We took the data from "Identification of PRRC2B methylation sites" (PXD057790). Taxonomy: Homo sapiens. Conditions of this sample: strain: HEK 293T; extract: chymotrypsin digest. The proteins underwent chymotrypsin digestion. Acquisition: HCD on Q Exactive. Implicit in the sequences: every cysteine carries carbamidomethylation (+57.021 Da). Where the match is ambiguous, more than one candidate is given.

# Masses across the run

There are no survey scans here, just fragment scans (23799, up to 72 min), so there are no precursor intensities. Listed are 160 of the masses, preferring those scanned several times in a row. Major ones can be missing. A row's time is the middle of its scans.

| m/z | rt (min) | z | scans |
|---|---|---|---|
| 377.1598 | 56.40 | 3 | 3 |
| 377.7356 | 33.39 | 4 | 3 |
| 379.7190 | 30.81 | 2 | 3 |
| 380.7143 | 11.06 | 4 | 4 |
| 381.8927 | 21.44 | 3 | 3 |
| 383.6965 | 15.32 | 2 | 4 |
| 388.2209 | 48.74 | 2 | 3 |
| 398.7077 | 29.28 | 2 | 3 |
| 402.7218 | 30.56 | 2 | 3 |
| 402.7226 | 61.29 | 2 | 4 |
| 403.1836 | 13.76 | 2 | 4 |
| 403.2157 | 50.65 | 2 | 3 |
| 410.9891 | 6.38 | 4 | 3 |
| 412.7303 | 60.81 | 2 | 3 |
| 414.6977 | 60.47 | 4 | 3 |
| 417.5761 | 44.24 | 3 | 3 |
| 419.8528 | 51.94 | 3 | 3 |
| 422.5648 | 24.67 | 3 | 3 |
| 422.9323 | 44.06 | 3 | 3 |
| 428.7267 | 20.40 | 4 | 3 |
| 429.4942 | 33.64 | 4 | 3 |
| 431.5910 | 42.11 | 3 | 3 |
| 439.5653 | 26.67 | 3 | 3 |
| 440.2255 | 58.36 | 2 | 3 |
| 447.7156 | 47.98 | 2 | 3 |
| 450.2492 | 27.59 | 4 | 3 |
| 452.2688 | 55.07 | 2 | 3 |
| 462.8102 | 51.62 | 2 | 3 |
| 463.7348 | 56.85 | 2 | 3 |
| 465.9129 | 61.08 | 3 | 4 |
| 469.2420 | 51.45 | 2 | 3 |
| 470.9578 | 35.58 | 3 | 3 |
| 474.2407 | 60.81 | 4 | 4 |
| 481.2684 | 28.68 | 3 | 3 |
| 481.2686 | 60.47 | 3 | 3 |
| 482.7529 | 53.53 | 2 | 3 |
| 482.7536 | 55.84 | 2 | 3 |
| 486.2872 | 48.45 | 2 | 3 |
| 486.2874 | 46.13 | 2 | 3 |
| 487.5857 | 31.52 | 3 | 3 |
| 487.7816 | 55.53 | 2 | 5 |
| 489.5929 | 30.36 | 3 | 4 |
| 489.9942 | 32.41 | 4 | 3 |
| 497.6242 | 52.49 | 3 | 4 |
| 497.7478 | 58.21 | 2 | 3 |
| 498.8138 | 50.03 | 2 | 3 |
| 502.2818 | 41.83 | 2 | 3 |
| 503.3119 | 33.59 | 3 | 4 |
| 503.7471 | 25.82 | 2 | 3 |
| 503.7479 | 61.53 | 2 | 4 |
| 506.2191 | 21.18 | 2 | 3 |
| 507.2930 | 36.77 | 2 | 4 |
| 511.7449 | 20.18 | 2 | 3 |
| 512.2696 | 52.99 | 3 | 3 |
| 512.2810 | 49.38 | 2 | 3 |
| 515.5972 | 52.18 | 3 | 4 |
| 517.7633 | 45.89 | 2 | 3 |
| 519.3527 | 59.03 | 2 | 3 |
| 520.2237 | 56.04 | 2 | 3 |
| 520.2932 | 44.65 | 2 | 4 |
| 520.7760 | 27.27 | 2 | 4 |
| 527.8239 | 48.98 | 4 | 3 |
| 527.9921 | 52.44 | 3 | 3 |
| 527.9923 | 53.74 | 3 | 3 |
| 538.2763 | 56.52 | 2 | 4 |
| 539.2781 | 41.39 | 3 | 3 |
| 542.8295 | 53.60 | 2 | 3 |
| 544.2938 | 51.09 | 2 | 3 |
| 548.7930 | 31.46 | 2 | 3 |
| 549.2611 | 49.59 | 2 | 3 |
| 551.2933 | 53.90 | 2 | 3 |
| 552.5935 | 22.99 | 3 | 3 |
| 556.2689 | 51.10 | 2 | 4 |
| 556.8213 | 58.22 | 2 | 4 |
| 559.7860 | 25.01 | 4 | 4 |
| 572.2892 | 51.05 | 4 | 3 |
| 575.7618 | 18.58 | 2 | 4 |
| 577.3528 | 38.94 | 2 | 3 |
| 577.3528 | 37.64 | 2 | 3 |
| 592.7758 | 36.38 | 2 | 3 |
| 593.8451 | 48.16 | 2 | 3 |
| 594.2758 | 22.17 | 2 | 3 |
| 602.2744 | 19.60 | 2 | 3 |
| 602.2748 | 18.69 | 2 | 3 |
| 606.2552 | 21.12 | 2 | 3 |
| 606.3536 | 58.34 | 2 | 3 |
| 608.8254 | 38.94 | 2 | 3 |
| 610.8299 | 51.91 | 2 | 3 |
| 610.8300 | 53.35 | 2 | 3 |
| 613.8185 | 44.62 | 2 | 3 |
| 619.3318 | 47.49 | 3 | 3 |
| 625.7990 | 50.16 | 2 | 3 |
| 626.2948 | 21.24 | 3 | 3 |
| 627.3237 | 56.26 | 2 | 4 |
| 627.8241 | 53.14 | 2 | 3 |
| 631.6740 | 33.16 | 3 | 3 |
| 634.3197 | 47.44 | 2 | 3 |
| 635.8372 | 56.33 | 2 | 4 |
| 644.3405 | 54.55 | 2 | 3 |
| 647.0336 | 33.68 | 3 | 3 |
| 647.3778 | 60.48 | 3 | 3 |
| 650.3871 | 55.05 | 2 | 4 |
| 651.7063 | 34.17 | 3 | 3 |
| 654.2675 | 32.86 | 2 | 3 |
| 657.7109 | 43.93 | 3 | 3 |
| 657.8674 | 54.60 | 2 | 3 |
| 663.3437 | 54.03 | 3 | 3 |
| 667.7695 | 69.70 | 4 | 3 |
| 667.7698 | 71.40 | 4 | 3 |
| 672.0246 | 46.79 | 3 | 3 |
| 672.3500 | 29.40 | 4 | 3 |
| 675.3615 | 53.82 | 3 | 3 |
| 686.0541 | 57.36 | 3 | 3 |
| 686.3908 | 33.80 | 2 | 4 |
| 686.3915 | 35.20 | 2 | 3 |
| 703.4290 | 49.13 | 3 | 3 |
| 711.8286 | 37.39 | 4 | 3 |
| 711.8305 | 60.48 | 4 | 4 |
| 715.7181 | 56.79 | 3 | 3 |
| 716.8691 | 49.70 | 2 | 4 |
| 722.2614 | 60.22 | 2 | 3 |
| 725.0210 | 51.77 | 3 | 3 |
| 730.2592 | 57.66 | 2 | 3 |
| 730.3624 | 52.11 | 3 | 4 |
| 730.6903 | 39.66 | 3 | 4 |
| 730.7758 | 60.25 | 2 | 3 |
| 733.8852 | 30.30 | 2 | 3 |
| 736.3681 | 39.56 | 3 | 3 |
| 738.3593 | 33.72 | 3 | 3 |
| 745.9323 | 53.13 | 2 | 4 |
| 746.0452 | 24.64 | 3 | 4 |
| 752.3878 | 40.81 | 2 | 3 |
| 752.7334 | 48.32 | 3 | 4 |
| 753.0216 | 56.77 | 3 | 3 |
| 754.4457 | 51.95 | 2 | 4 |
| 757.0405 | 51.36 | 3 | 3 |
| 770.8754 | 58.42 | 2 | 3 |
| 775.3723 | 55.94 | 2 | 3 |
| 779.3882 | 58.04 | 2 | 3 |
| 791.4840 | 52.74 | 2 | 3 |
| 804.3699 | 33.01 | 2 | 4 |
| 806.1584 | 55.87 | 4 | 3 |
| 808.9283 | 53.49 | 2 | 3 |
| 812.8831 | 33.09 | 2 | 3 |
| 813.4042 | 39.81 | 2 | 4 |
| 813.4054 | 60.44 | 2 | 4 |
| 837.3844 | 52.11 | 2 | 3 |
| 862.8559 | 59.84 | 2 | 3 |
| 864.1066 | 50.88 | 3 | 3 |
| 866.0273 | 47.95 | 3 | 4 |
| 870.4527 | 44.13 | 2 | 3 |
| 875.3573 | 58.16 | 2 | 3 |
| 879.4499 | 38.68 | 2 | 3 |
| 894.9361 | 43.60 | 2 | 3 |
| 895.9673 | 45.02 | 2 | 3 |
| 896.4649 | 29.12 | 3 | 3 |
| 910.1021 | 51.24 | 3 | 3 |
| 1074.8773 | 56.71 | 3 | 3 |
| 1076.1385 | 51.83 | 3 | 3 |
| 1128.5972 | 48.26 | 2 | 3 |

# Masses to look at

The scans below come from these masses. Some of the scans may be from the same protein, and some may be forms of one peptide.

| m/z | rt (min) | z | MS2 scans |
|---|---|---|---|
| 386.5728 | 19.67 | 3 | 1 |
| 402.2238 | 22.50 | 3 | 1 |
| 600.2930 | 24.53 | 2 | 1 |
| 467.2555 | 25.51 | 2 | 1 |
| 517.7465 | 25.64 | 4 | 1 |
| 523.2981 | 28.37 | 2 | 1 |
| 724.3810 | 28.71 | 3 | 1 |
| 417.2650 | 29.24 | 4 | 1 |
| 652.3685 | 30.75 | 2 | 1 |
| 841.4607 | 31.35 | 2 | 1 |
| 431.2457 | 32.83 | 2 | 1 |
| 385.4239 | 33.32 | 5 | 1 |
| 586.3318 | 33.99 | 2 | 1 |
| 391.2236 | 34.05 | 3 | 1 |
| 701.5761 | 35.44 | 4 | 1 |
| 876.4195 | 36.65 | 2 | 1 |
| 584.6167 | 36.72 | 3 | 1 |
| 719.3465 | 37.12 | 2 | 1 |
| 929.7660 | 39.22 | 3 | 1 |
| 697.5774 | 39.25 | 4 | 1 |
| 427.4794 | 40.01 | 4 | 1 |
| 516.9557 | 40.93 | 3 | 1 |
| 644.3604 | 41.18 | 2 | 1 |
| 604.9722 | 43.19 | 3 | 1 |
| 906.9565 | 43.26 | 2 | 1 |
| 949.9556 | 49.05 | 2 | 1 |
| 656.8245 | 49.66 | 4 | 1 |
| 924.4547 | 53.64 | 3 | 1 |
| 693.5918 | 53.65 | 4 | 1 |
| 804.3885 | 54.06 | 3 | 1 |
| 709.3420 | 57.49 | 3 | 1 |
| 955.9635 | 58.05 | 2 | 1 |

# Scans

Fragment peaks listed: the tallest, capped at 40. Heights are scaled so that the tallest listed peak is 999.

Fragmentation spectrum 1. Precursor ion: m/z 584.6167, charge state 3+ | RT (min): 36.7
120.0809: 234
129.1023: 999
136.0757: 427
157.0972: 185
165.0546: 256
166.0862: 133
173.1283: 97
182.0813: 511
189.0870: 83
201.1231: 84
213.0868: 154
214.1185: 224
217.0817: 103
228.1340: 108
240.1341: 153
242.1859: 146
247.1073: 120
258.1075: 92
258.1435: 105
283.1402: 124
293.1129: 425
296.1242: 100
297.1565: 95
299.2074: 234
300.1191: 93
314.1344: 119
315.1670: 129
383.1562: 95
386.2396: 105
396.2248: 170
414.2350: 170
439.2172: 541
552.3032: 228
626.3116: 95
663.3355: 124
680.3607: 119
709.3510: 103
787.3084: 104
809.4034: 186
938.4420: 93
Candidate peptides:
1) VGGLSPDTSEEQIKEY - very strong
Protein: Heterogeneous nuclear ribonucleoprotein D-like (HNRNPDL, O14979)
Interpreted peaks:
129.10,a2
136.08,immonium Y
157.10,b2
173.13,LS-CO internal
182.08,y1
189.09,TS internal
201.12,LS internal
213.09,PD internal
214.12,b3
217.08,DT internal
228.13,GGL internal
240.13,KE-H2O internal
242.19,IK internal
258.11,EQ internal
258.14,KE internal
293.11,y2-H2O
296.12,PDT-H2O internal
300.12,SPD internal
314.13,PDT internal
315.17,GGLS internal
386.24,a5
396.22,b5-H2O
414.24,b5
439.22,y3
552.30,y4
626.31,b7
663.34,y5-NH3
680.36,y5
709.35,b8-H2O
809.40,y6
938.44,y7

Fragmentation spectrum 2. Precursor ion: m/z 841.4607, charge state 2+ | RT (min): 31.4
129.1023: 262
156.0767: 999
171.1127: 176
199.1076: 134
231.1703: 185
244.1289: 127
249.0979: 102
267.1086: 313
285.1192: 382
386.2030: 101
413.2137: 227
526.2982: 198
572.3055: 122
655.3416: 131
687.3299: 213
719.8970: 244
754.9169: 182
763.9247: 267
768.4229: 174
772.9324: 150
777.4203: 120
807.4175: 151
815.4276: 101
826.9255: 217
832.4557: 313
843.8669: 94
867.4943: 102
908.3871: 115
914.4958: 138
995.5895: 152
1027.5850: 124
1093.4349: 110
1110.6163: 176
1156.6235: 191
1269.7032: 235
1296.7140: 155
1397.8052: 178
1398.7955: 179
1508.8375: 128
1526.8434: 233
Candidate peptides:
1) KDAASVDKVLELKEH - very strong
Protein: Heterogeneous nuclear ribonucleoprotein D-like (HNRNPDL, O14979)
Interpreted peaks:
156.08,y1
244.13,b2
267.11,y2-H2O
285.12,y2
386.20,b4
413.21,y3
526.30,y4
572.31,b6
655.34,y5
687.33,b7
719.90,y13 2+
754.92,b14-H2O 2+
763.92,b14 2+
768.42,y6
777.42,y14 2+
815.43,b8
832.46,precursor-H2O 2+
867.49,y7
914.50,b9
995.59,y8
1027.59,b10
1110.62,y9
1156.62,b11
1269.70,b12
1296.71,y11
1397.81,b13
1508.84,b14-H2O
1526.84,b14

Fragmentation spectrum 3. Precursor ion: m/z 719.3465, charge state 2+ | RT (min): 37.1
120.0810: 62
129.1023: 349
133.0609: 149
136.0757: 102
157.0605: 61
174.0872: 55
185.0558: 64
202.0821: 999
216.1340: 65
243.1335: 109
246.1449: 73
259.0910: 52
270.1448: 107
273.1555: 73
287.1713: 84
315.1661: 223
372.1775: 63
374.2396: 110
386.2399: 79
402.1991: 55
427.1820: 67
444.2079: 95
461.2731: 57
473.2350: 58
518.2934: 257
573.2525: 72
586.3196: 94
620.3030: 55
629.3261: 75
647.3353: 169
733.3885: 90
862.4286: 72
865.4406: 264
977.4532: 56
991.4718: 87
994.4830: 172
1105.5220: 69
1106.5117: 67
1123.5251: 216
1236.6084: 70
Candidate peptides:
1) SNIEEFAEGSKIN - very strong
Protein: Heterogeneous nuclear ribonucleoprotein D-like (HNRNPDL, O14979)
Interpreted peaks:
120.08,immonium F
133.06,y1
174.09,a2
185.06,b2-NH3
202.08,b2
216.13,SK internal
243.13,IE internal
246.14,y2
259.09,EE internal
273.16,GSK internal
287.17,a3
315.17,b3
372.18,IEE internal
374.24,y3
386.24,GSKI internal
402.20,EGSK internal
427.18,b4-NH3
444.21,b4
461.27,y4
518.29,y5
573.25,b5
629.33,y6-H2O
647.34,y6
865.44,y8
977.45,y9-NH3
994.48,y9
1105.52,y10-H2O
1123.53,y10
1236.61,y11

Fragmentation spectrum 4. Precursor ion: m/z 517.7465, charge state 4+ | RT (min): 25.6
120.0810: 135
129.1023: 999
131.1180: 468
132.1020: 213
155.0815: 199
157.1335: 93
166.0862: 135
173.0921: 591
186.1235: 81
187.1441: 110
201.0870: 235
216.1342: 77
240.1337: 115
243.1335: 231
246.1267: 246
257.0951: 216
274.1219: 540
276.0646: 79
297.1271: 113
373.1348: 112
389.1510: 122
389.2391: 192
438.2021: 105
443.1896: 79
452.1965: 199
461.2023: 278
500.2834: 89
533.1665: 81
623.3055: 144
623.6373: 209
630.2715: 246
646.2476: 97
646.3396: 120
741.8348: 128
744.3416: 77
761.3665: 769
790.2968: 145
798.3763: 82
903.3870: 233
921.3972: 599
Candidate peptides:
1) AEGSKINASKNQQDDGKMF - strong
Protein: Heterogeneous nuclear ribonucleoprotein D-like (HNRNPDL, O14979)
Interpreted peaks:
120.08,immonium F
166.09,y1
173.09,a2
201.09,b2
297.13,y2
623.31,y17 3+
623.64,y17 3+ isotope
741.83,y13 2+
798.38,y14 2+

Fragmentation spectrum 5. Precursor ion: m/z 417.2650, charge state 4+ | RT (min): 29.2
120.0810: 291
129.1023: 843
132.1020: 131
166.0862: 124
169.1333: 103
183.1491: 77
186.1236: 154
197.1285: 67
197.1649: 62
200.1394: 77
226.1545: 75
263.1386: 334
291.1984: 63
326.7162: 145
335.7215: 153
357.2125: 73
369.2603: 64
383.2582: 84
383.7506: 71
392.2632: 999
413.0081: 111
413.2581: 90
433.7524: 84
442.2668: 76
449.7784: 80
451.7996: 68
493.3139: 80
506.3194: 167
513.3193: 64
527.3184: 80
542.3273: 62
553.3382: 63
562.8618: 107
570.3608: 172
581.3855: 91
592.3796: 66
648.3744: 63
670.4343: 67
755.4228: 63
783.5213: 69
Candidate peptides:
1) KLDGKLIDPKRAKAL - very strong
Protein: Heterogeneous nuclear ribonucleoprotein D-like (HNRNPDL, O14979)
Interpreted peaks:
132.10,y1
357.21,b3
383.75,y7-NH3 2+
392.26,y7 2+
413.01,precursor-NH3 4+
413.26,precursor-NH3 4+ isotope
433.75,b8-NH3 2+
442.27,b8 2+
449.78,y8 2+
506.32,y9 2+
513.32,y14 3+
542.33,b5
562.86,y10 2+
581.39,PKRAK internal
783.52,y7

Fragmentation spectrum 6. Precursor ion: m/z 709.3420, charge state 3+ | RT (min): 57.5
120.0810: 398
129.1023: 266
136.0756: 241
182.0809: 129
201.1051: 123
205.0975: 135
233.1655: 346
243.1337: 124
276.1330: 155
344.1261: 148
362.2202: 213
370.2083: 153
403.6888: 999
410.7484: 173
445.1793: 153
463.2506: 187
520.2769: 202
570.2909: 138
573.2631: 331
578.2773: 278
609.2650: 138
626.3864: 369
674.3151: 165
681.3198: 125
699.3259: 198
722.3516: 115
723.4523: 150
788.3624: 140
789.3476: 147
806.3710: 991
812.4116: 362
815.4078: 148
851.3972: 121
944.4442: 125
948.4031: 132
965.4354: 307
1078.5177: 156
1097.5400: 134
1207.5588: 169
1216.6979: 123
Candidate peptides:
1) FGAFGEIENIELPMDTKTN - very strong
Protein: Heterogeneous nuclear ribonucleoprotein D-like (HNRNPDL, O14979)
Interpreted peaks:
120.08,immonium F
205.10,b2
243.13,EI internal
276.13,b3
344.13,PMD internal
403.69,y7 2+
463.25,y4
578.28,y5
609.27,b6
674.32,PMDTKT internal
722.35,b7
788.36,y7-H2O
789.35,y7-NH3
806.37,y7
851.40,b8
948.40,b9-NH3
965.44,b9
1078.52,b10
1207.56,b11

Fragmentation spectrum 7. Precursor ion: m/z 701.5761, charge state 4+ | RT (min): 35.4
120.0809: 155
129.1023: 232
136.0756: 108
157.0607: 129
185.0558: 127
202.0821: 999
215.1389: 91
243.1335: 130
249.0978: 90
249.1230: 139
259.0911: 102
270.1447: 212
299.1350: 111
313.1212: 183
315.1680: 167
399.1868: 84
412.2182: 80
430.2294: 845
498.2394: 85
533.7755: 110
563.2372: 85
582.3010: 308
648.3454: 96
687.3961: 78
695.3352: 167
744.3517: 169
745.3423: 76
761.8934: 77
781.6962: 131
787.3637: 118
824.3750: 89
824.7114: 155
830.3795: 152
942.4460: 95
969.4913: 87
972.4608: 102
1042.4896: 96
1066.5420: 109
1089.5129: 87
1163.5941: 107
Candidate peptides:
1) SNIEEFAEGSKINASKNQQDDGKM(ox)F - strong
Protein: Heterogeneous nuclear ribonucleoprotein D-like (HNRNPDL, O14979)
Interpreted peaks:
120.08,immonium F
185.06,b2-NH3
202.08,b2
249.12,y2-CH4SO
313.12,y2
315.17,b3
498.24,y4
695.34,y19 3+
744.35,y20 3+
787.36,y21 3+
830.38,y22 3+
942.45,y17 2+
1042.49,y19 2+

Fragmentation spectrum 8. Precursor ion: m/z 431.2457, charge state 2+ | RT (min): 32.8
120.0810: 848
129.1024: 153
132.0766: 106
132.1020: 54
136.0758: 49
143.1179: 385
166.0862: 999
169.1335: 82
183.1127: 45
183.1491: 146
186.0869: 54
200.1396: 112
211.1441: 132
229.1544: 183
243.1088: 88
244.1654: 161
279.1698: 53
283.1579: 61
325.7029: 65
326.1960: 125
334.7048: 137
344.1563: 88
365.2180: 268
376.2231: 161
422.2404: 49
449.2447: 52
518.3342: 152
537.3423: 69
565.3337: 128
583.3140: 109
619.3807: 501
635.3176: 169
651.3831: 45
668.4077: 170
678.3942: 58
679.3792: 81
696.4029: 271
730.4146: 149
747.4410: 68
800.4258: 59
Candidate peptides:
1) VTREPLF - weak
2) NQLQVIF - very weak
3) RLDTPIF - very weak
Protein: Protein-arginine deiminase type-2 (PADI2, Q9Y2J8), if the peptide is right
Interpreted peaks (best match):
120.08,immonium F
166.09,y1
183.11,b2-H2O
183.15,PL-CO internal
211.14,PL internal
279.17,y2
283.16,b5-H2O 2+
376.22,y3
422.24,precursor-H2O 2+
583.31,b5
668.41,a6
678.39,b6-H2O
679.38,b6-NH3
696.40,b6

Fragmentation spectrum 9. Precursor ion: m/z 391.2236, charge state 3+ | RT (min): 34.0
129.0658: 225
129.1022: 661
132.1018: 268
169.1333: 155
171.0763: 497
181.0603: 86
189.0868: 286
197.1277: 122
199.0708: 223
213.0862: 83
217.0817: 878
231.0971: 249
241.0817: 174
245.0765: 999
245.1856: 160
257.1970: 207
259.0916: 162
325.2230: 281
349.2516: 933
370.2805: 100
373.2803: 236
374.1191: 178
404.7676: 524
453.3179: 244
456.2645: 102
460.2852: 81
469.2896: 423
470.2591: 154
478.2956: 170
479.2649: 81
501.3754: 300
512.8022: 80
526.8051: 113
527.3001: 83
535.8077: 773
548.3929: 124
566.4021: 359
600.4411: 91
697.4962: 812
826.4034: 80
Candidate peptides:
1) TDEEPVKKLL - very strong
Protein: Heterogeneous nuclear ribonucleoprotein D-like (HNRNPDL, O14979)
Interpreted peaks:
132.10,y1
169.13,PV-CO internal
189.09,a2
197.13,PV internal
199.07,b2-H2O
217.08,b2
231.10,EE-CO internal
241.08,EE-H2O internal
245.08,DE internal
245.19,y2
257.20,KK internal
259.09,EE internal
325.22,PVK internal
349.25,y6 2+
370.28,KKL internal
373.28,y3
374.12,DEE internal
404.77,y7-H2O 2+
453.32,PVKK internal
469.29,y8-H2O 2+
478.30,y8 2+
501.38,y4
526.81,y9-H2O 2+
535.81,y9 2+
566.40,PVKKL internal
600.44,y5
697.50,y6

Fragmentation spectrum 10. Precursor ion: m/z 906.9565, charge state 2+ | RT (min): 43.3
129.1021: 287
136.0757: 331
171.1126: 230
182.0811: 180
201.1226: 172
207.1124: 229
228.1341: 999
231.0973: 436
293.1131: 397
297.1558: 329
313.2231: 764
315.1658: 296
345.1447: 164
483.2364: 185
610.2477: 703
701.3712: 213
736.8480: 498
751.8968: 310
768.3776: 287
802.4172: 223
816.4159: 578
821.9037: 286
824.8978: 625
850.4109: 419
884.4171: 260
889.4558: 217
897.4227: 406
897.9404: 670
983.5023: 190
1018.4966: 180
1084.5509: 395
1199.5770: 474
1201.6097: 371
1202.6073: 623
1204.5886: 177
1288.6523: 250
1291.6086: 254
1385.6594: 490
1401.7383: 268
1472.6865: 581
Candidate peptides:
1) IGGLSWDTSKKDLTEY - very strong
Protein: Heterogeneous nuclear ribonucleoprotein D-like (HNRNPDL, O14979)
Interpreted peaks:
136.08,immonium Y
171.11,b2
182.08,y1
201.12,LS internal
228.13,b3
231.10,TE internal
293.11,y2-H2O
315.17,GGLS internal
701.37,b13 2+
736.85,y12 2+
751.90,b14 2+
768.38,y6
816.42,b15 2+
821.90,y14 2+
850.41,y15 2+
897.94,precursor-H2O 2+
983.50,y8
1084.55,y9
1199.58,y10
1288.65,b12
1385.66,y11
1401.74,b13
1472.69,y12

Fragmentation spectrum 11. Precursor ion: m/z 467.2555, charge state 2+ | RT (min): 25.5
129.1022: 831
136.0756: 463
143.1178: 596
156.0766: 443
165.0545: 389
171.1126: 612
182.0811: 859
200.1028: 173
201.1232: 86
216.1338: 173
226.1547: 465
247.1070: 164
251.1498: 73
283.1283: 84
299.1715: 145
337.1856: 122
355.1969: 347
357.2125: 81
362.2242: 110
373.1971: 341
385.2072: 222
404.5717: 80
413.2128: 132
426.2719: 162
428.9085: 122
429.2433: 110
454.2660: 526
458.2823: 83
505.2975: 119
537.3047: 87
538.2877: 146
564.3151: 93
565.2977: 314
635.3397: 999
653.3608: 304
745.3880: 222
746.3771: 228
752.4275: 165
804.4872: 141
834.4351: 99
Candidate peptides:
1) VAQPKEVY - very strong
Protein: Heterogeneous nuclear ribonucleoprotein D-like (HNRNPDL, O14979) (or a close relative)
Interpreted peaks:
136.08,immonium Y
143.12,a2
171.11,b2
182.08,y1
200.10,AQ internal
226.15,PK internal
299.17,b3
337.19,PKE-H2O internal
355.20,PKE internal
357.21,KEV internal
373.20,y6-H2O 2+
454.27,PKEV internal
538.29,y4
635.34,y5
653.36,b6
745.39,y6-H2O
746.38,y6-NH3
752.43,b7
834.44,y7

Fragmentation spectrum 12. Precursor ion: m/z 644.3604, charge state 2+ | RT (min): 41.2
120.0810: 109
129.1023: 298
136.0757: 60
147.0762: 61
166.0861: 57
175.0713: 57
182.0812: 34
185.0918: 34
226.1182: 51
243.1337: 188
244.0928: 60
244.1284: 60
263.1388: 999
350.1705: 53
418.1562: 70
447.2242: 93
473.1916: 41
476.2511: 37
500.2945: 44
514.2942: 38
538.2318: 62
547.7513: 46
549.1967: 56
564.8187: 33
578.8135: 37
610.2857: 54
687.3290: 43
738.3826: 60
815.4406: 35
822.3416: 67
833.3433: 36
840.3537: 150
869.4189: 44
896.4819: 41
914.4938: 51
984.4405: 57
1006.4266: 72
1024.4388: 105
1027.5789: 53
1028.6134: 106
Compared with scan 2, this peptide measures about 394.20 Da lighter. Shared peaks include scan 2's b2, b7, b9 and b10.
Candidate peptides:
1) KDAASVDKVLEL - very strong
Protein: Heterogeneous nuclear ribonucleoprotein D-like (HNRNPDL, O14979)
Interpreted peaks:
226.12,b2-H2O
243.13,y2-H2O
244.13,b2
514.29,b10 2+
578.81,b11 2+
687.33,b7
896.48,b9-H2O
914.49,b9
1027.58,b10
Likely interfering peptide: SSQDMKYPSPF [z=2] - y1 166.09, b2 175.07, y2 263.14, y3 350.17, b4 418.16, y4 447.22, b5 549.20, y5 610.29, y6 738.38, b7 840.35, y7 869.42, b9 1024.44

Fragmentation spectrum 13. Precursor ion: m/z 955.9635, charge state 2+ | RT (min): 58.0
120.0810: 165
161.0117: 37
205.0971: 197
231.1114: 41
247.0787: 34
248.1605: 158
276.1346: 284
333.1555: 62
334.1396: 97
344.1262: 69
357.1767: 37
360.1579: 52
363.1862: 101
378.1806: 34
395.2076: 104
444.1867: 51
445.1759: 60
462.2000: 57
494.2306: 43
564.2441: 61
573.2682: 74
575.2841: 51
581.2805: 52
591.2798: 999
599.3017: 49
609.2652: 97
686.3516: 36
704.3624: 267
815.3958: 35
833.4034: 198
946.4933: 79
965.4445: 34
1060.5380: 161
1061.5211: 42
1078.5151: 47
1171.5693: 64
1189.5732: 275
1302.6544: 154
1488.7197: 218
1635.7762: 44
Compared with scan 6, the neutral mass is about 215.09 Da lighter. Recurring here: scan 6's b2, b3, b6, b9 and b10. Shifted by that mass: scan 6's y4 to 248.16 (y2 here), y5 to 363.19 (y3 here), y7 to 591.28 (y5 here).
Candidate peptides:
1) FGAFGEIENIELPMDTK - very strong
Protein: Heterogeneous nuclear ribonucleoprotein D-like (HNRNPDL, O14979)
Interpreted peaks:
120.08,immonium F
205.10,b2
248.16,y2
276.13,b3
333.16,GAFG internal
334.14,FGE internal
344.13,PMD internal
357.18,IEN internal
363.19,y3
445.18,PMDT internal
494.23,y4
573.27,y5-H2O
591.28,y5
609.27,b6
686.35,y6-H2O
704.36,y6
815.40,y7-H2O
833.40,y7
946.49,y8
965.44,b9
1060.54,y9
1078.52,b10
1171.57,y10-H2O
1189.57,y10
1302.65,y11
1488.72,y13
1635.78,y14

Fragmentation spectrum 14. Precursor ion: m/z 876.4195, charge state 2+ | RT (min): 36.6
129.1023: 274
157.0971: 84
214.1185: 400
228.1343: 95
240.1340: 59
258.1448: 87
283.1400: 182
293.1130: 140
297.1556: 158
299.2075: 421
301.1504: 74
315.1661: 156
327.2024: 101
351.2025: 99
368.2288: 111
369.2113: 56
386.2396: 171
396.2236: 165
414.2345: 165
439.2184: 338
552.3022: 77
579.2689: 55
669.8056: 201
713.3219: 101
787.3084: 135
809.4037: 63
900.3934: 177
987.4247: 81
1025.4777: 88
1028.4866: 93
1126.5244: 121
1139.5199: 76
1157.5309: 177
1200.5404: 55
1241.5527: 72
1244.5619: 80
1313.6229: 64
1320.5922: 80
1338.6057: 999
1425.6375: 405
The same neutral mass as scan 1, at another charge and at about the same time. Shared peaks include that scan's b2, b3, b5, y3, y4 and y6.
Candidate peptides:
1) VGGLSPDTSEEQIKEY - very strong
Protein: Heterogeneous nuclear ribonucleoprotein D-like (HNRNPDL, O14979)
Interpreted peaks:
129.10,a2
157.10,b2
214.12,b3
228.13,GGL internal
240.13,KE-H2O internal
258.14,KE internal
293.11,y2-H2O
299.21,a4
315.17,GGLS internal
327.20,b4
386.24,a5
396.22,b5-H2O
414.23,b5
439.22,y3
552.30,y4
669.81,y11 2+
713.32,y12 2+
809.40,y6
1025.48,y8
1126.52,y9
1200.54,b12
1241.55,y10
1313.62,b13
1320.59,y11-H2O
1338.61,y11
1425.64,y12

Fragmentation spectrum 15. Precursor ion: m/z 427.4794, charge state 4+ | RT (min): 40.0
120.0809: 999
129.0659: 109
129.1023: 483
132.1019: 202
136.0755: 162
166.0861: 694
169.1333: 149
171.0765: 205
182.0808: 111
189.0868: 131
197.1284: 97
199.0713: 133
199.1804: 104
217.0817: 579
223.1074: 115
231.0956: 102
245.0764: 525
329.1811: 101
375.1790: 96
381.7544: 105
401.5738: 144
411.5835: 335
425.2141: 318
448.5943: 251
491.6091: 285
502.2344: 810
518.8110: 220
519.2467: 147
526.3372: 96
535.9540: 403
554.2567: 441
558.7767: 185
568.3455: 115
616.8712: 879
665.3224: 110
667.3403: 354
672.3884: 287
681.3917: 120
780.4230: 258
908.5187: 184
Against scan 9, the neutral mass is about 535.24 Da heavier. Recurring here: that scan's b2. Shifted by that mass, divided by the ion's charge: scan 9's y1 to 667.34 (y5 here), y2 to 780.42 (y6 here), y3 to 908.52 (y7 here), y6 2+ to 616.87 (y10 2+ here).
Candidate peptides:
1) TDEEPVKKLLESRY - very strong
Protein: Heterogeneous nuclear ribonucleoprotein D-like (HNRNPDL, O14979)
Interpreted peaks:
136.08,immonium Y
169.13,PV-CO internal
182.08,y1
189.09,a2
197.13,PV internal
199.07,b2-H2O
217.08,b2
245.08,DE internal
411.58,y10 3+
425.21,y3
518.81,y8 2+
535.95,y13 3+
554.26,y4
568.35,y9 2+
616.87,y10 2+
667.34,y5
672.39,y11-H2O 2+
681.39,y11 2+
780.42,y6
908.52,y7

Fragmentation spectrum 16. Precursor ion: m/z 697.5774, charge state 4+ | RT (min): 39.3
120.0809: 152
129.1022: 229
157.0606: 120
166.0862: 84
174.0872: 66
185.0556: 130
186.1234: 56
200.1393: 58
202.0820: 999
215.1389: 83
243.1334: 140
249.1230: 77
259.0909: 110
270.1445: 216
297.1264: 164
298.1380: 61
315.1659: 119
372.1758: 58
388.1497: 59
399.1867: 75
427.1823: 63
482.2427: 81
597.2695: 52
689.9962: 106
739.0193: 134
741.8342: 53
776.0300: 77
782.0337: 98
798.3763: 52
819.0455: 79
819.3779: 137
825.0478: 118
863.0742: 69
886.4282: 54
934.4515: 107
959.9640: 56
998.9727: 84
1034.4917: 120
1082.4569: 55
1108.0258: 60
Compared with scan 7, the neutral mass is about 15.99 Da lighter. Recurring here: scan 7's b2 and b3. Shifted by that mass, divided by the ion's charge: that scan's y2 to 297.13, y4 to 482.24, y17 2+ to 934.45, y19 2+ to 1034.49, y19 3+ to 690.00.
Candidate peptides:
1) SNIEEFAEGSKINASKNQQDDGKMF - very strong
Protein: Heterogeneous nuclear ribonucleoprotein D-like (HNRNPDL, O14979)
Interpreted peaks:
120.08,immonium F
166.09,y1
174.09,a2
185.06,b2-NH3
186.12,GK internal
202.08,b2
215.14,IE-CO internal
243.13,IE internal
259.09,EE internal
297.13,y2
298.14,b3-NH3
315.17,b3
372.18,IEE internal
427.18,b4-NH3
482.24,y4
597.27,y5
690.00,y19 3+
739.02,y20 3+
741.83,y13 2+
782.03,y21 3+
798.38,y14 2+
825.05,y22 3+
934.45,y17 2+
998.97,y18 2+
1034.49,y19 2+
1082.46,y9
1108.03,y20 2+

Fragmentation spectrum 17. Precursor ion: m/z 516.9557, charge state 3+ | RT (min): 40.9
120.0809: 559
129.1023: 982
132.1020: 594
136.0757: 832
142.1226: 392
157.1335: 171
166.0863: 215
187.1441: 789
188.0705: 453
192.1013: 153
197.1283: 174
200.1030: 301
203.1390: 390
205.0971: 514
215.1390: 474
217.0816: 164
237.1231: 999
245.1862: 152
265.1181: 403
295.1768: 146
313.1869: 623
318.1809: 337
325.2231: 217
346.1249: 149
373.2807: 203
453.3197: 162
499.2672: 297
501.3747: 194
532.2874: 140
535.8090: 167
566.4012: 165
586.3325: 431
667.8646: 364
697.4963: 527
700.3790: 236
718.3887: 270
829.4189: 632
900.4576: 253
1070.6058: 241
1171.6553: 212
Relative to scan 9, the neutral mass is about 377.20 Da heavier. Recurring here: that scan's y1, y2, y3, y4, y6 and y9 2+.
Candidate peptides:
1) ITYTDEEPVKKLL - very strong
Protein: Heterogeneous nuclear ribonucleoprotein D-like (HNRNPDL, O14979)
Interpreted peaks:
132.10,y1
136.08,immonium Y
187.14,y3 2+
197.13,b2-H2O
215.14,b2
245.19,y2
325.22,PVK internal
346.12,TDE internal
373.28,y3
453.32,PVKK internal
501.37,y4
535.81,y9 2+
566.40,PVKKL internal
586.33,y10 2+
667.86,y11 2+
697.50,y6
700.38,b12-H2O 2+
718.39,y12 2+
1070.61,y9
1171.66,y10

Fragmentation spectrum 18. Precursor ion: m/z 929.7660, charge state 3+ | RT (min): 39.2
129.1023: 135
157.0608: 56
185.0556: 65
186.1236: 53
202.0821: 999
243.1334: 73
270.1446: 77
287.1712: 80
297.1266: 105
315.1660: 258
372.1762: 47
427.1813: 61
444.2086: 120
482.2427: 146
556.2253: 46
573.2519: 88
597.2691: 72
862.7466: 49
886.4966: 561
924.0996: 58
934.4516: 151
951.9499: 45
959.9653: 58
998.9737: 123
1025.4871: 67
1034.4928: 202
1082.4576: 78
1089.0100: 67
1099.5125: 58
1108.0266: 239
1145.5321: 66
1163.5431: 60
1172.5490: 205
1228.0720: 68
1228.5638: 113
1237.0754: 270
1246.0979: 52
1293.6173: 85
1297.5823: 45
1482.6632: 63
The same neutral mass as scan 16, at another charge and at about the same time. Shared peaks include scan 16's y2, y4, y5, y9, y17 2+, y18 2+, y19 2+ and y20 2+.
Candidate peptides:
1) SNIEEFAEGSKINASKNQQDDGKMF - very strong
Protein: Heterogeneous nuclear ribonucleoprotein D-like (HNRNPDL, O14979)
Interpreted peaks:
185.06,b2-NH3
186.12,GK internal
202.08,b2
243.13,IE internal
287.17,a3
297.13,y2
315.17,b3
372.18,IEE internal
427.18,b4-NH3
444.21,b4
482.24,y4
556.23,b5-NH3
573.25,b5
597.27,y5
862.75,y23 3+
924.10,precursor-NH3 3+
934.45,y17 2+
998.97,y18 2+
1025.49,y19-H2O 2+
1034.49,y19 2+
1082.46,y9
1099.51,y20-NH3 2+
1108.03,y20 2+
1163.54,y21-H2O 2+
1172.55,y21 2+
1228.07,y22-H2O 2+
1228.56,y22-NH3 2+
1237.08,y22 2+
1246.10,b23 2+
1293.62,y23 2+
1297.58,y11
1482.66,y13

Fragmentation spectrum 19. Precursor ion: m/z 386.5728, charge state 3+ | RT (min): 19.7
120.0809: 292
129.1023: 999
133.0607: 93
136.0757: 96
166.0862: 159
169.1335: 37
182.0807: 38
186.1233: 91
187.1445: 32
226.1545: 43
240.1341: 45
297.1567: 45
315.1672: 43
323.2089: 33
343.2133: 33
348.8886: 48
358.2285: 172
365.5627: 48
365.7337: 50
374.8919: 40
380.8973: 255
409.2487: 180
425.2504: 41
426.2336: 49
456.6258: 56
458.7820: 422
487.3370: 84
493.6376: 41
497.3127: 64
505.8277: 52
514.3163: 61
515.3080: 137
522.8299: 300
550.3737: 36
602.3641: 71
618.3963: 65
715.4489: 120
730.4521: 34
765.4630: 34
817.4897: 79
Candidate peptides:
1) KGKEPPKKVF - very strong
Protein: Heterogeneous nuclear ribonucleoprotein D-like (HNRNPDL, O14979)
Interpreted peaks:
120.08,immonium F
166.09,y1
186.12,b2
297.16,GKE-H2O internal
315.17,GKE internal
323.21,PPK internal
358.23,y6 2+
380.90,precursor-NH3 3+
425.25,b4-H2O
426.23,b4-NH3
515.31,y9 2+
550.37,PPKKV internal
618.40,y5
715.45,y6
765.46,b7
Likely interfering peptide: LKVSKDKRAL [z=3] - y4 487.34, y5 602.36, y6 730.45, y7 817.49

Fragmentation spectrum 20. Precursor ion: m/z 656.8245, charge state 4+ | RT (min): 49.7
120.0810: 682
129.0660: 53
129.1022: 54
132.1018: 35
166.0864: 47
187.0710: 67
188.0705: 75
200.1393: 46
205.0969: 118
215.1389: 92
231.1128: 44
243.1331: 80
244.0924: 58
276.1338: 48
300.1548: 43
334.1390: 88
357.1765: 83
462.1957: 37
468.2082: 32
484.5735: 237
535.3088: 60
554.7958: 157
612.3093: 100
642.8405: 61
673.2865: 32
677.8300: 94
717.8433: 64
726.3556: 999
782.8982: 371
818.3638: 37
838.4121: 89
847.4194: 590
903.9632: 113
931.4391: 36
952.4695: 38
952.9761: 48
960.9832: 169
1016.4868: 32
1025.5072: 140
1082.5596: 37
Candidate peptides:
1) GAFGEIENIELPMDTKTNERRGF - very strong
Protein: Heterogeneous nuclear ribonucleoprotein D-like (HNRNPDL, O14979)
Interpreted peaks:
120.08,immonium F
129.07,b2
166.09,y1
187.07,GE internal
205.10,y2-H2O
215.14,EI-CO internal
243.13,EI internal
244.09,EN internal
276.13,b3
300.15,GEI internal
334.14,FGE internal
357.18,IEN internal
462.20,b5
484.57,y12 3+
535.31,y4
554.80,y9 2+
612.31,y10 2+
677.83,y11 2+
717.84,y12-NH3 2+
726.36,y12 2+
782.90,y13 2+
818.36,b8
838.41,y14-H2O 2+
847.42,y14 2+
903.96,y15 2+
952.47,y16-NH3 2+
952.98,y16-NH3 2+ isotope
960.98,y16 2+
1025.51,y17 2+

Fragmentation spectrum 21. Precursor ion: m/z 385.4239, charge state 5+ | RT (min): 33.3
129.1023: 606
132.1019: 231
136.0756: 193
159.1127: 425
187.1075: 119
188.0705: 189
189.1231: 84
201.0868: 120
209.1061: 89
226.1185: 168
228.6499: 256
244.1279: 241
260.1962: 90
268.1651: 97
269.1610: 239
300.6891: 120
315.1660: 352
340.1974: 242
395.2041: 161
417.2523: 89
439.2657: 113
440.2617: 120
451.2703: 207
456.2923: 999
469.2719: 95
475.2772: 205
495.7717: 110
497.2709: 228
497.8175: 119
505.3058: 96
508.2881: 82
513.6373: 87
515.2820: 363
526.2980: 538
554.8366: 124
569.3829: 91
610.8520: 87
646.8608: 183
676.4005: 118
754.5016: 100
Candidate peptides:
1) KDAASVDKVLELKEHKL - very strong
Protein: Heterogeneous nuclear ribonucleoprotein D-like (HNRNPDL, O14979)
Interpreted peaks:
132.10,y1
226.12,b2-H2O
244.13,b2
260.20,y2
315.17,b3
395.20,KEH internal
451.27,y11 3+
505.31,y8 2+
508.29,y4-H2O
526.30,y4
554.84,y9 2+
676.40,y11 2+

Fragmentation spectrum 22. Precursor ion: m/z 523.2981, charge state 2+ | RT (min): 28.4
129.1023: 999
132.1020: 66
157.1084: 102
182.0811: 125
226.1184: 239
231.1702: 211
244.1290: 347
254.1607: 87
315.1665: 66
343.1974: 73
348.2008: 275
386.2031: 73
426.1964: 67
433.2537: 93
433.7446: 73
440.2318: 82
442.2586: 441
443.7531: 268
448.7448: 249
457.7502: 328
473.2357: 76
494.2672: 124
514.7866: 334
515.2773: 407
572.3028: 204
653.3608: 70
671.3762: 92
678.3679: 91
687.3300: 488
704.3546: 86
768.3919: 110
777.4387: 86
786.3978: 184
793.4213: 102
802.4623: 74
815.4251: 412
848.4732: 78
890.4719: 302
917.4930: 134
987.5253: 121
Relative to scan 12, this peptide measures about 242.12 Da lighter. The peaks in common include scan 12's b2 and b7. Shifted by that mass, divided by the ion's charge: scan 12's b11 2+ to 457.75 (b9 2+ here).
Candidate peptides:
1) KDAASVDKVL - very strong
Protein: Heterogeneous nuclear ribonucleoprotein D-like (HNRNPDL, O14979)
Interpreted peaks:
132.10,y1
226.12,b2-H2O
231.17,y2
244.13,b2
315.17,b3
343.20,VDK internal
386.20,b4
448.74,b9-H2O 2+
457.75,b9 2+
473.24,b5
514.79,precursor-NH3 2+
572.30,b6
687.33,b7
802.46,y8
815.43,b8
917.49,y9

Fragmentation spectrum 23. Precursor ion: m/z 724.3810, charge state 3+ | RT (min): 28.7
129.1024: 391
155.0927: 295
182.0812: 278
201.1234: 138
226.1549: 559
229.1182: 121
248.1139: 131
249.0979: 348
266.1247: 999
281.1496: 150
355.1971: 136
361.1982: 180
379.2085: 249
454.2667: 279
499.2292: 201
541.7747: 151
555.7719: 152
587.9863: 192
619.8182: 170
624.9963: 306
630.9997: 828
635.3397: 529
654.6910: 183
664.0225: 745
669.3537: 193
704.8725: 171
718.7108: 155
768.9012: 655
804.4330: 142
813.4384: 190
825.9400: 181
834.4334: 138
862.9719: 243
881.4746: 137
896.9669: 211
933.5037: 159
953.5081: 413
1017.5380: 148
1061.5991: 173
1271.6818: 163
Against scan 11, this peptide measures about 1237.62 Da heavier. Recurring here: that scan's y1, y5 and y7.
Candidate peptides:
1) HQIGSGKCEIKVAQPKEVY - very strong
Protein: Heterogeneous nuclear ribonucleoprotein D-like (HNRNPDL, O14979)
Interpreted peaks:
182.08,y1
201.12,EV-CO internal
226.15,PK internal
229.12,EV internal
248.11,b2-H2O
249.10,b2-NH3
266.12,b2
281.15,y2
355.20,PKE internal
361.20,b3-H2O
379.21,b3
454.27,PKEV internal
499.23,b9 2+
555.77,b10 2+
619.82,b11 2+
635.34,y5
669.35,b12 2+
704.87,b13 2+
718.71,precursor-NH3 3+
768.90,b14 2+
834.43,y7
881.47,b16 2+
896.97,y16 2+
933.50,y8
953.51,y17 2+
1017.54,y18 2+
1061.60,y9

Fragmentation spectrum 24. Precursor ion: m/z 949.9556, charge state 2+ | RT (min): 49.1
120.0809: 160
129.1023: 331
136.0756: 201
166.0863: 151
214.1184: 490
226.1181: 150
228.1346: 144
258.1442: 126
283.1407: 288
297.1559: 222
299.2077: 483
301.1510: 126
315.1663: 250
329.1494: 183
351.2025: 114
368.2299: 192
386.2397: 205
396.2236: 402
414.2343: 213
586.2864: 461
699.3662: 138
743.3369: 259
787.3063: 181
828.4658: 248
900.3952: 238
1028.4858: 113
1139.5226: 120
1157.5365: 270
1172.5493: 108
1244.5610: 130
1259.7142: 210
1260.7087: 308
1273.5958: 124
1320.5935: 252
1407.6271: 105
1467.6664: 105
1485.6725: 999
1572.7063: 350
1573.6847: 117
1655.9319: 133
Relative to scan 1, the neutral mass is about 147.07 Da heavier. Shared peaks include scan 1's b3 and b5. Shifted by that mass: scan 1's y1 to 329.15 (y2 here), y3 to 586.29 (y4 here), y4 to 699.37 (y5 here).
Candidate peptides:
1) VGGLSPDTSEEQIKEYF - very strong
Protein: Heterogeneous nuclear ribonucleoprotein D-like (HNRNPDL, O14979)
Interpreted peaks:
120.08,immonium F
129.10,a2
136.08,immonium Y
166.09,y1
214.12,b3
228.13,GGL internal
258.14,KE internal
315.17,GGLS internal
329.15,y2
386.24,a5
396.22,b5-H2O
414.23,b5
586.29,y4
699.37,y5
743.34,y12 2+
1172.55,y9
1273.60,y10
1467.67,y12-H2O
1485.67,y12
1572.71,y13

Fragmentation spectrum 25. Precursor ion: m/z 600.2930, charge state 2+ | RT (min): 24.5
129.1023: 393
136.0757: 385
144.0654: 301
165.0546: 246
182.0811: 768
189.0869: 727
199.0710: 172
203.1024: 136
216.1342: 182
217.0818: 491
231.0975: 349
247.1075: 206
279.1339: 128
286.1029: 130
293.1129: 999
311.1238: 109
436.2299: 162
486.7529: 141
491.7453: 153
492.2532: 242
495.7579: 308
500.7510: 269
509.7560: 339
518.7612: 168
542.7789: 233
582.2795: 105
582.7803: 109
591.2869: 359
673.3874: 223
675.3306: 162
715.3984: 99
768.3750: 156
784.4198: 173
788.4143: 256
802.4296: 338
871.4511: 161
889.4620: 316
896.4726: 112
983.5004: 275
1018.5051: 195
Against scan 10, the neutral mass is about 613.33 Da lighter. Shared peaks include that scan's y1, y6 and y8. Moved by the same mass, divided by the ion's charge: that scan's b12 to 675.33 (b6 here), b13 to 788.41 (b7 here), b15 2+ to 509.76 (b9 2+ here).
Candidate peptides:
1) DTSKKDLTEY - very strong
Protein: Heterogeneous nuclear ribonucleoprotein D-like (HNRNPDL, O14979)
Interpreted peaks:
136.08,immonium Y
182.08,y1
189.09,a2
199.07,b2-H2O
203.10,TE-CO internal
216.13,SK internal
217.08,b2
231.10,TE internal
286.10,b3-H2O
293.11,y2-H2O
311.12,y2
436.23,b8-H2O 2+
492.25,y8 2+
500.75,b9-H2O 2+
509.76,b9 2+
542.78,y9 2+
591.29,precursor-H2O 2+
675.33,b6
768.38,y6
788.41,b7
871.45,b8-H2O
889.46,b8
896.47,y7
983.50,y8
1018.51,b9

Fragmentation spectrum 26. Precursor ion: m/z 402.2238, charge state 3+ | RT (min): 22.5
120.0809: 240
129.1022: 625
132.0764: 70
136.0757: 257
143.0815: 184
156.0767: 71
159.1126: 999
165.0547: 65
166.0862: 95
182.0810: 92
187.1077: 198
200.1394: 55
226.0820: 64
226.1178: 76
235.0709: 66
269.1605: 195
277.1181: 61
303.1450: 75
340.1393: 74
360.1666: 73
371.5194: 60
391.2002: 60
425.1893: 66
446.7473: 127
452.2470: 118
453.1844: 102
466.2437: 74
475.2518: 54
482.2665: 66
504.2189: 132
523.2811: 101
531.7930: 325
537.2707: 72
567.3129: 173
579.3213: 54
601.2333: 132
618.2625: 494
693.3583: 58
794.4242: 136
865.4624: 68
Candidate peptides: no confident match

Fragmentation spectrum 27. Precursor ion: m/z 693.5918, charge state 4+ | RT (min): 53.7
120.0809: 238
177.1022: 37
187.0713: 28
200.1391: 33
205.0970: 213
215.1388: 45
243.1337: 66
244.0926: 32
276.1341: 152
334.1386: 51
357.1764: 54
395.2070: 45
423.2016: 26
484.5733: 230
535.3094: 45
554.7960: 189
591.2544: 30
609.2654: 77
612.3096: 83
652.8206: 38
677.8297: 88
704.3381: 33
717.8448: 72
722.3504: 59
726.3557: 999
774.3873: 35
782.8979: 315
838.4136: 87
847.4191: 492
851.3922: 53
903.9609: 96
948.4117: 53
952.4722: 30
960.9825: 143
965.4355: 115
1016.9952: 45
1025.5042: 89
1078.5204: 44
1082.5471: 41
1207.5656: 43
Against scan 20, the neutral mass is about 147.07 Da heavier. The peaks in common include that scan's y11 2+, y12 2+, y12 3+, y13 2+, y14 2+, y15 2+, y16 2+ and y17 2+. Moved by the same mass: that scan's b2 to 276.13 (b3 here), b3 to 423.20 (b4 here), b5 to 609.27 (b6 here), b8 to 965.44 (b9 here).
Candidate peptides:
1) FGAFGEIENIELPMDTKTNERRGF - very strong
Protein: Heterogeneous nuclear ribonucleoprotein D-like (HNRNPDL, O14979)
Interpreted peaks:
120.08,immonium F
177.10,a2
187.07,GE internal
205.10,b2
215.14,EI-CO internal
243.13,EI internal
244.09,EN internal
276.13,b3
334.14,FGE internal
357.18,IEN internal
395.21,a4
423.20,b4
484.57,y12 3+
535.31,y4
554.80,y9 2+
591.25,b6-H2O
609.27,b6
612.31,y10 2+
677.83,y11 2+
704.34,b7-H2O
717.84,y12-NH3 2+
722.35,b7
726.36,y12 2+
774.39,y13-NH3 2+
782.90,y13 2+
838.41,y14-H2O 2+
847.42,y14 2+
851.39,b8
903.96,y15 2+
948.41,b9-NH3
952.47,y16-NH3 2+
960.98,y16 2+
965.44,b9
1017.00,y17-NH3 2+
1025.50,y17 2+
1078.52,b10
1207.57,b11

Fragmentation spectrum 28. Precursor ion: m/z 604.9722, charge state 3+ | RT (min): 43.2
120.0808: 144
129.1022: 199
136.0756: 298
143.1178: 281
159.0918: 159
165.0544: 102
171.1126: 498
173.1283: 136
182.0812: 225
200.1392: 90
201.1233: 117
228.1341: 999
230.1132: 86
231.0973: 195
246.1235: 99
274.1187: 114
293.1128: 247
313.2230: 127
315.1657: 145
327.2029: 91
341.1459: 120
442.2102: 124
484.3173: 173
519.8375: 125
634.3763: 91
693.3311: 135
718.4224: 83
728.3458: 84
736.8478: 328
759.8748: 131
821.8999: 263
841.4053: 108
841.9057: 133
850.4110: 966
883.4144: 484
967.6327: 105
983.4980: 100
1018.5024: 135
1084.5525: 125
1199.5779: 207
The same neutral mass as scan 10, at another charge and at about the same time. Shared peaks include that scan's b3, y1, y8, y9, y10, y12 2+, y14 2+ and y15 2+.
Candidate peptides:
1) IGGLSWDTSKKDLTEY - very strong
Protein: Heterogeneous nuclear ribonucleoprotein D-like (HNRNPDL, O14979)
Interpreted peaks:
136.08,immonium Y
143.12,a2
159.09,immonium W
171.11,b2
173.13,LS-CO internal
182.08,y1
200.14,a3
201.12,LS internal
228.13,b3
231.10,TE internal
246.12,SW-CO internal
274.12,SW internal
293.11,y2-H2O
315.17,GGLS internal
693.33,y11 2+
736.85,y12 2+
821.90,y14 2+
841.41,y15-H2O 2+
841.91,y15-NH3 2+
850.41,y15 2+
983.50,y8
1084.55,y9
1199.58,y10

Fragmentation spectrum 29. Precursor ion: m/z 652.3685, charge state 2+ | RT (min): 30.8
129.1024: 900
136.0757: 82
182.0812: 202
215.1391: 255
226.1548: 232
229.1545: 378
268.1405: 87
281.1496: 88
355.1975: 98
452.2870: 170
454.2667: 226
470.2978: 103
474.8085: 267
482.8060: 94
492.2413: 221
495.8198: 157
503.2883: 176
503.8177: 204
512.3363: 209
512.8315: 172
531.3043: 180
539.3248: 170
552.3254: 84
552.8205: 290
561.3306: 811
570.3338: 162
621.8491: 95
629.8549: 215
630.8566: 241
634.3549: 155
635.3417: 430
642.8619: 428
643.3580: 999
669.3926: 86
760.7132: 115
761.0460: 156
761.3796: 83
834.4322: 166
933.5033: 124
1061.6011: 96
Compared with scan 11, the neutral mass is about 370.23 Da heavier. Recurring here: that scan's y1, y5 and y7. Moved by the same mass: scan 11's b3 to 669.39 (b6 here).
Candidate peptides:
1) EIKVAQPKEVY - very strong
Protein: Heterogeneous nuclear ribonucleoprotein D-like (HNRNPDL, O14979) (or a close relative)
Interpreted peaks:
136.08,immonium Y
182.08,y1
215.14,a2
281.15,y2
355.20,PKE internal
452.29,b4-H2O
454.27,PKEV internal
470.30,b4
503.29,b9-H2O 2+
531.30,y9 2+
552.82,b10-H2O 2+
635.34,y5
643.36,precursor-H2O 2+
669.39,b6
834.43,y7
933.50,y8
1061.60,y9

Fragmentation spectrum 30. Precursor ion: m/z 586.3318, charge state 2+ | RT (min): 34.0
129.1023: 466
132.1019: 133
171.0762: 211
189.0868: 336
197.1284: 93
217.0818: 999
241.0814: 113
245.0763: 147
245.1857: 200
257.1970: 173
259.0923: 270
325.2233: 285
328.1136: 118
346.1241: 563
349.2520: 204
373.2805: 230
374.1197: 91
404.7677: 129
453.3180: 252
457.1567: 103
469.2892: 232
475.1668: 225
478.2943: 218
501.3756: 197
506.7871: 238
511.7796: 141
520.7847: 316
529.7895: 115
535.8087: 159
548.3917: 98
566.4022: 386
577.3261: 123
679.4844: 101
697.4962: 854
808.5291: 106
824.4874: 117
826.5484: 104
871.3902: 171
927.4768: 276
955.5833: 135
Same neutral mass as scan 9, in a different charge state and at about the same time. Recurring here: scan 9's y1, y2, y3, y4, y6, y6 2+, y8 2+ and y9 2+.
Candidate peptides:
1) TDEEPVKKLL - very strong
Protein: Heterogeneous nuclear ribonucleoprotein D-like (HNRNPDL, O14979)
Interpreted peaks:
132.10,y1
189.09,a2
197.13,PV internal
217.08,b2
241.08,EE-H2O internal
245.08,DE internal
245.19,y2
257.20,KK internal
259.09,EE internal
325.22,PVK internal
328.11,b3-H2O
346.12,b3
349.25,y6 2+
373.28,y3
374.12,DEE internal
404.77,y7-H2O 2+
453.32,PVKK internal
457.16,b4-H2O
469.29,y8-H2O 2+
475.17,b4
478.29,y8 2+
501.38,y4
511.78,b9-H2O 2+
520.78,b9 2+
535.81,y9 2+
566.40,PVKKL internal
577.33,precursor-H2O 2+
697.50,y6
808.53,y7-H2O
927.48,b8
955.58,y8

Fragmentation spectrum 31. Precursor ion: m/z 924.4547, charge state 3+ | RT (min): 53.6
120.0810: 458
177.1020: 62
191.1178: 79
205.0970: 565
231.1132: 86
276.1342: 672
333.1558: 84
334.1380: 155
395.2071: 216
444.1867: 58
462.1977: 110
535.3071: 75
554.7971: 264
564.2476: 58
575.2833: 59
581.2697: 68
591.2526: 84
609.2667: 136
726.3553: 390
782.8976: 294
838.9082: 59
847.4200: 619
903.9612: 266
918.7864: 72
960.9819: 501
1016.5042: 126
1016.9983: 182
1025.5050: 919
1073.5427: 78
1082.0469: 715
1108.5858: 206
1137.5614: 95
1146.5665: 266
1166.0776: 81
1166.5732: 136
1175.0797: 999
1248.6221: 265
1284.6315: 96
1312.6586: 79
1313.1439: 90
The same neutral mass as scan 27, in a different charge state and at about the same time. The peaks in common include that scan's y4, y9 2+, y12 2+, y13 2+, y14 2+, y15 2+, y16 2+ and y17 2+.
Candidate peptides:
1) FGAFGEIENIELPMDTKTNERRGF - very strong
Protein: Heterogeneous nuclear ribonucleoprotein D-like (HNRNPDL, O14979)
Interpreted peaks:
120.08,immonium F
177.10,a2
205.10,b2
276.13,b3
333.16,GAFG internal
334.14,FGE internal
535.31,y4
554.80,y9 2+
581.27,a6
591.25,b6-H2O
609.27,b6
726.36,y12 2+
782.90,y13 2+
838.91,y14-NH3 2+
847.42,y14 2+
903.96,y15 2+
918.79,precursor-NH3 3+
960.98,y16 2+
1016.50,y17-H2O 2+
1017.00,y17-NH3 2+
1025.51,y17 2+
1073.54,y18-NH3 2+
1082.05,y18 2+
1108.59,y9
1137.56,y19-H2O 2+
1146.57,y19 2+
1166.08,y20-H2O 2+
1166.57,y20-NH3 2+
1175.08,y20 2+
1248.62,y21 2+

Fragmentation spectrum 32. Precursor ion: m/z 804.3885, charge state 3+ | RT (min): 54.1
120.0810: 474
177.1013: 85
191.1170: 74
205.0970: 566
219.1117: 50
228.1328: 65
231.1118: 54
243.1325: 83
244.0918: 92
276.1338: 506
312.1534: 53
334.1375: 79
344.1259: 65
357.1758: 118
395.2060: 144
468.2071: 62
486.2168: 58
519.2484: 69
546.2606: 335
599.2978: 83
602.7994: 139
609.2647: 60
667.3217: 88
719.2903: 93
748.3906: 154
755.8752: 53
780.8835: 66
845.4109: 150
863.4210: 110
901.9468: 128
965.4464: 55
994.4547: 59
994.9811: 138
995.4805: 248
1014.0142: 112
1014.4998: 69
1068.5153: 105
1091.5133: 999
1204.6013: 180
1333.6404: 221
Relative to scan 6, this peptide measures about 285.14 Da heavier. The peaks in common include that scan's b2, b3, b6 and b9. Shifted by that mass, divided by the ion's charge: scan 6's y4 to 748.39 (y6 here), y5 to 863.42 (y7 here), y7 to 1091.51 (y9 here), y7 2+ to 546.26 (y9 2+ here).
Candidate peptides:
1) FGAFGEIENIELPMDTKTNER - very strong
Protein: Heterogeneous nuclear ribonucleoprotein D-like (HNRNPDL, O14979)
Interpreted peaks:
120.08,immonium F
177.10,a2
191.12,AF-CO internal
205.10,b2
219.11,AF internal
228.13,NI internal
243.13,EI internal
244.09,EN internal
276.13,b3
334.14,FGE internal
344.13,PMD internal
357.18,IEN internal
486.22,EIEN internal
519.25,y4
546.26,y9 2+
602.80,y10 2+
609.26,b6
667.32,y11 2+
748.39,y6
780.88,y13 2+
845.41,y14 2+
863.42,y7
901.95,y15 2+
965.45,b9
994.45,y8
994.98,y17 2+
995.48,y17 2+ isotope
1068.52,y18 2+
1091.51,y9
1204.60,y10
1333.64,y11

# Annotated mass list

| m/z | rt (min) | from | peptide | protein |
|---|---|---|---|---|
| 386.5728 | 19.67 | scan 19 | KGKEPPKKVF | HNRNPDL |
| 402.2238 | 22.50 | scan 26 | unknown | - |
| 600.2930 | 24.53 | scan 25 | DTSKKDLTEY | HNRNPDL |
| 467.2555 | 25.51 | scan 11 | VAQPKEVY | HNRNPDL (or a close relative) |
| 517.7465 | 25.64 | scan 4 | AEGSKINASKNQQDDGKMF | HNRNPDL |
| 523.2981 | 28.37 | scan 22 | KDAASVDKVL | HNRNPDL |
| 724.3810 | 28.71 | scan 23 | HQIGSGKCEIKVAQPKEVY | HNRNPDL |
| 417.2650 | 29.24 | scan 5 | KLDGKLIDPKRAKAL | HNRNPDL |
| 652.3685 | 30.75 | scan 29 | EIKVAQPKEVY | HNRNPDL (or a close relative) |
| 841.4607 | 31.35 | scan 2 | KDAASVDKVLELKEH | HNRNPDL |
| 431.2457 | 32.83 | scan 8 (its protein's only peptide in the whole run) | VTREPLF (only a guess) | PADI2, if the peptide is right (rests on one peptide) |
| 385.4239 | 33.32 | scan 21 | KDAASVDKVLELKEHKL | HNRNPDL |
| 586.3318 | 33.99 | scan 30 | TDEEPVKKLL | HNRNPDL |
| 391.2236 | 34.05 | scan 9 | TDEEPVKKLL | HNRNPDL |
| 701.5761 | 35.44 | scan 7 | SNIEEFAEGSKINASKNQQDDGKM(ox)F | HNRNPDL |
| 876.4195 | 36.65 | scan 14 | VGGLSPDTSEEQIKEY | HNRNPDL |
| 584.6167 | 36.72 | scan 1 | VGGLSPDTSEEQIKEY | HNRNPDL |
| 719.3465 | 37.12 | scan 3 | SNIEEFAEGSKIN | HNRNPDL |
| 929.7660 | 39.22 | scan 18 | SNIEEFAEGSKINASKNQQDDGKMF | HNRNPDL |
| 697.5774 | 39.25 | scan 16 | SNIEEFAEGSKINASKNQQDDGKMF | HNRNPDL |
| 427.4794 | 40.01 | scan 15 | TDEEPVKKLLESRY | HNRNPDL |
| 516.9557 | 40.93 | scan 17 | ITYTDEEPVKKLL | HNRNPDL |
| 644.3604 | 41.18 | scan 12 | KDAASVDKVLEL | HNRNPDL |
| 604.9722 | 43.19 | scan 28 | IGGLSWDTSKKDLTEY | HNRNPDL |
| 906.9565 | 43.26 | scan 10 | IGGLSWDTSKKDLTEY | HNRNPDL |
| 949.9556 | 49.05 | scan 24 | VGGLSPDTSEEQIKEYF | HNRNPDL |
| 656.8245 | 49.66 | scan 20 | GAFGEIENIELPMDTKTNERRGF | HNRNPDL |
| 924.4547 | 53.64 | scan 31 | FGAFGEIENIELPMDTKTNERRGF | HNRNPDL |
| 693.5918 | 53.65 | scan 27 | FGAFGEIENIELPMDTKTNERRGF | HNRNPDL |
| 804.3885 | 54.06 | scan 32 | FGAFGEIENIELPMDTKTNER | HNRNPDL |
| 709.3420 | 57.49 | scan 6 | FGAFGEIENIELPMDTKTN | HNRNPDL |
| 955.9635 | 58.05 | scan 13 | FGAFGEIENIELPMDTK | HNRNPDL |

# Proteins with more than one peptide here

- Scans 1, 2, 3, 4, 5, 6, 7, 9, 10, 11, 12, 13, 14, 15, 16, 17, 18, 19, 20, 21, 22, 23, 24, 25, 27, 28, 29, 30, 31 and 32: 24 peptides of Heterogeneous nuclear ribonucleoprotein D-like (HNRNPDL, O14979). These scans cover residues 127-167, 197-276 and 279-314 of its 420 residues. 2 of the peptides could also come from a close relative.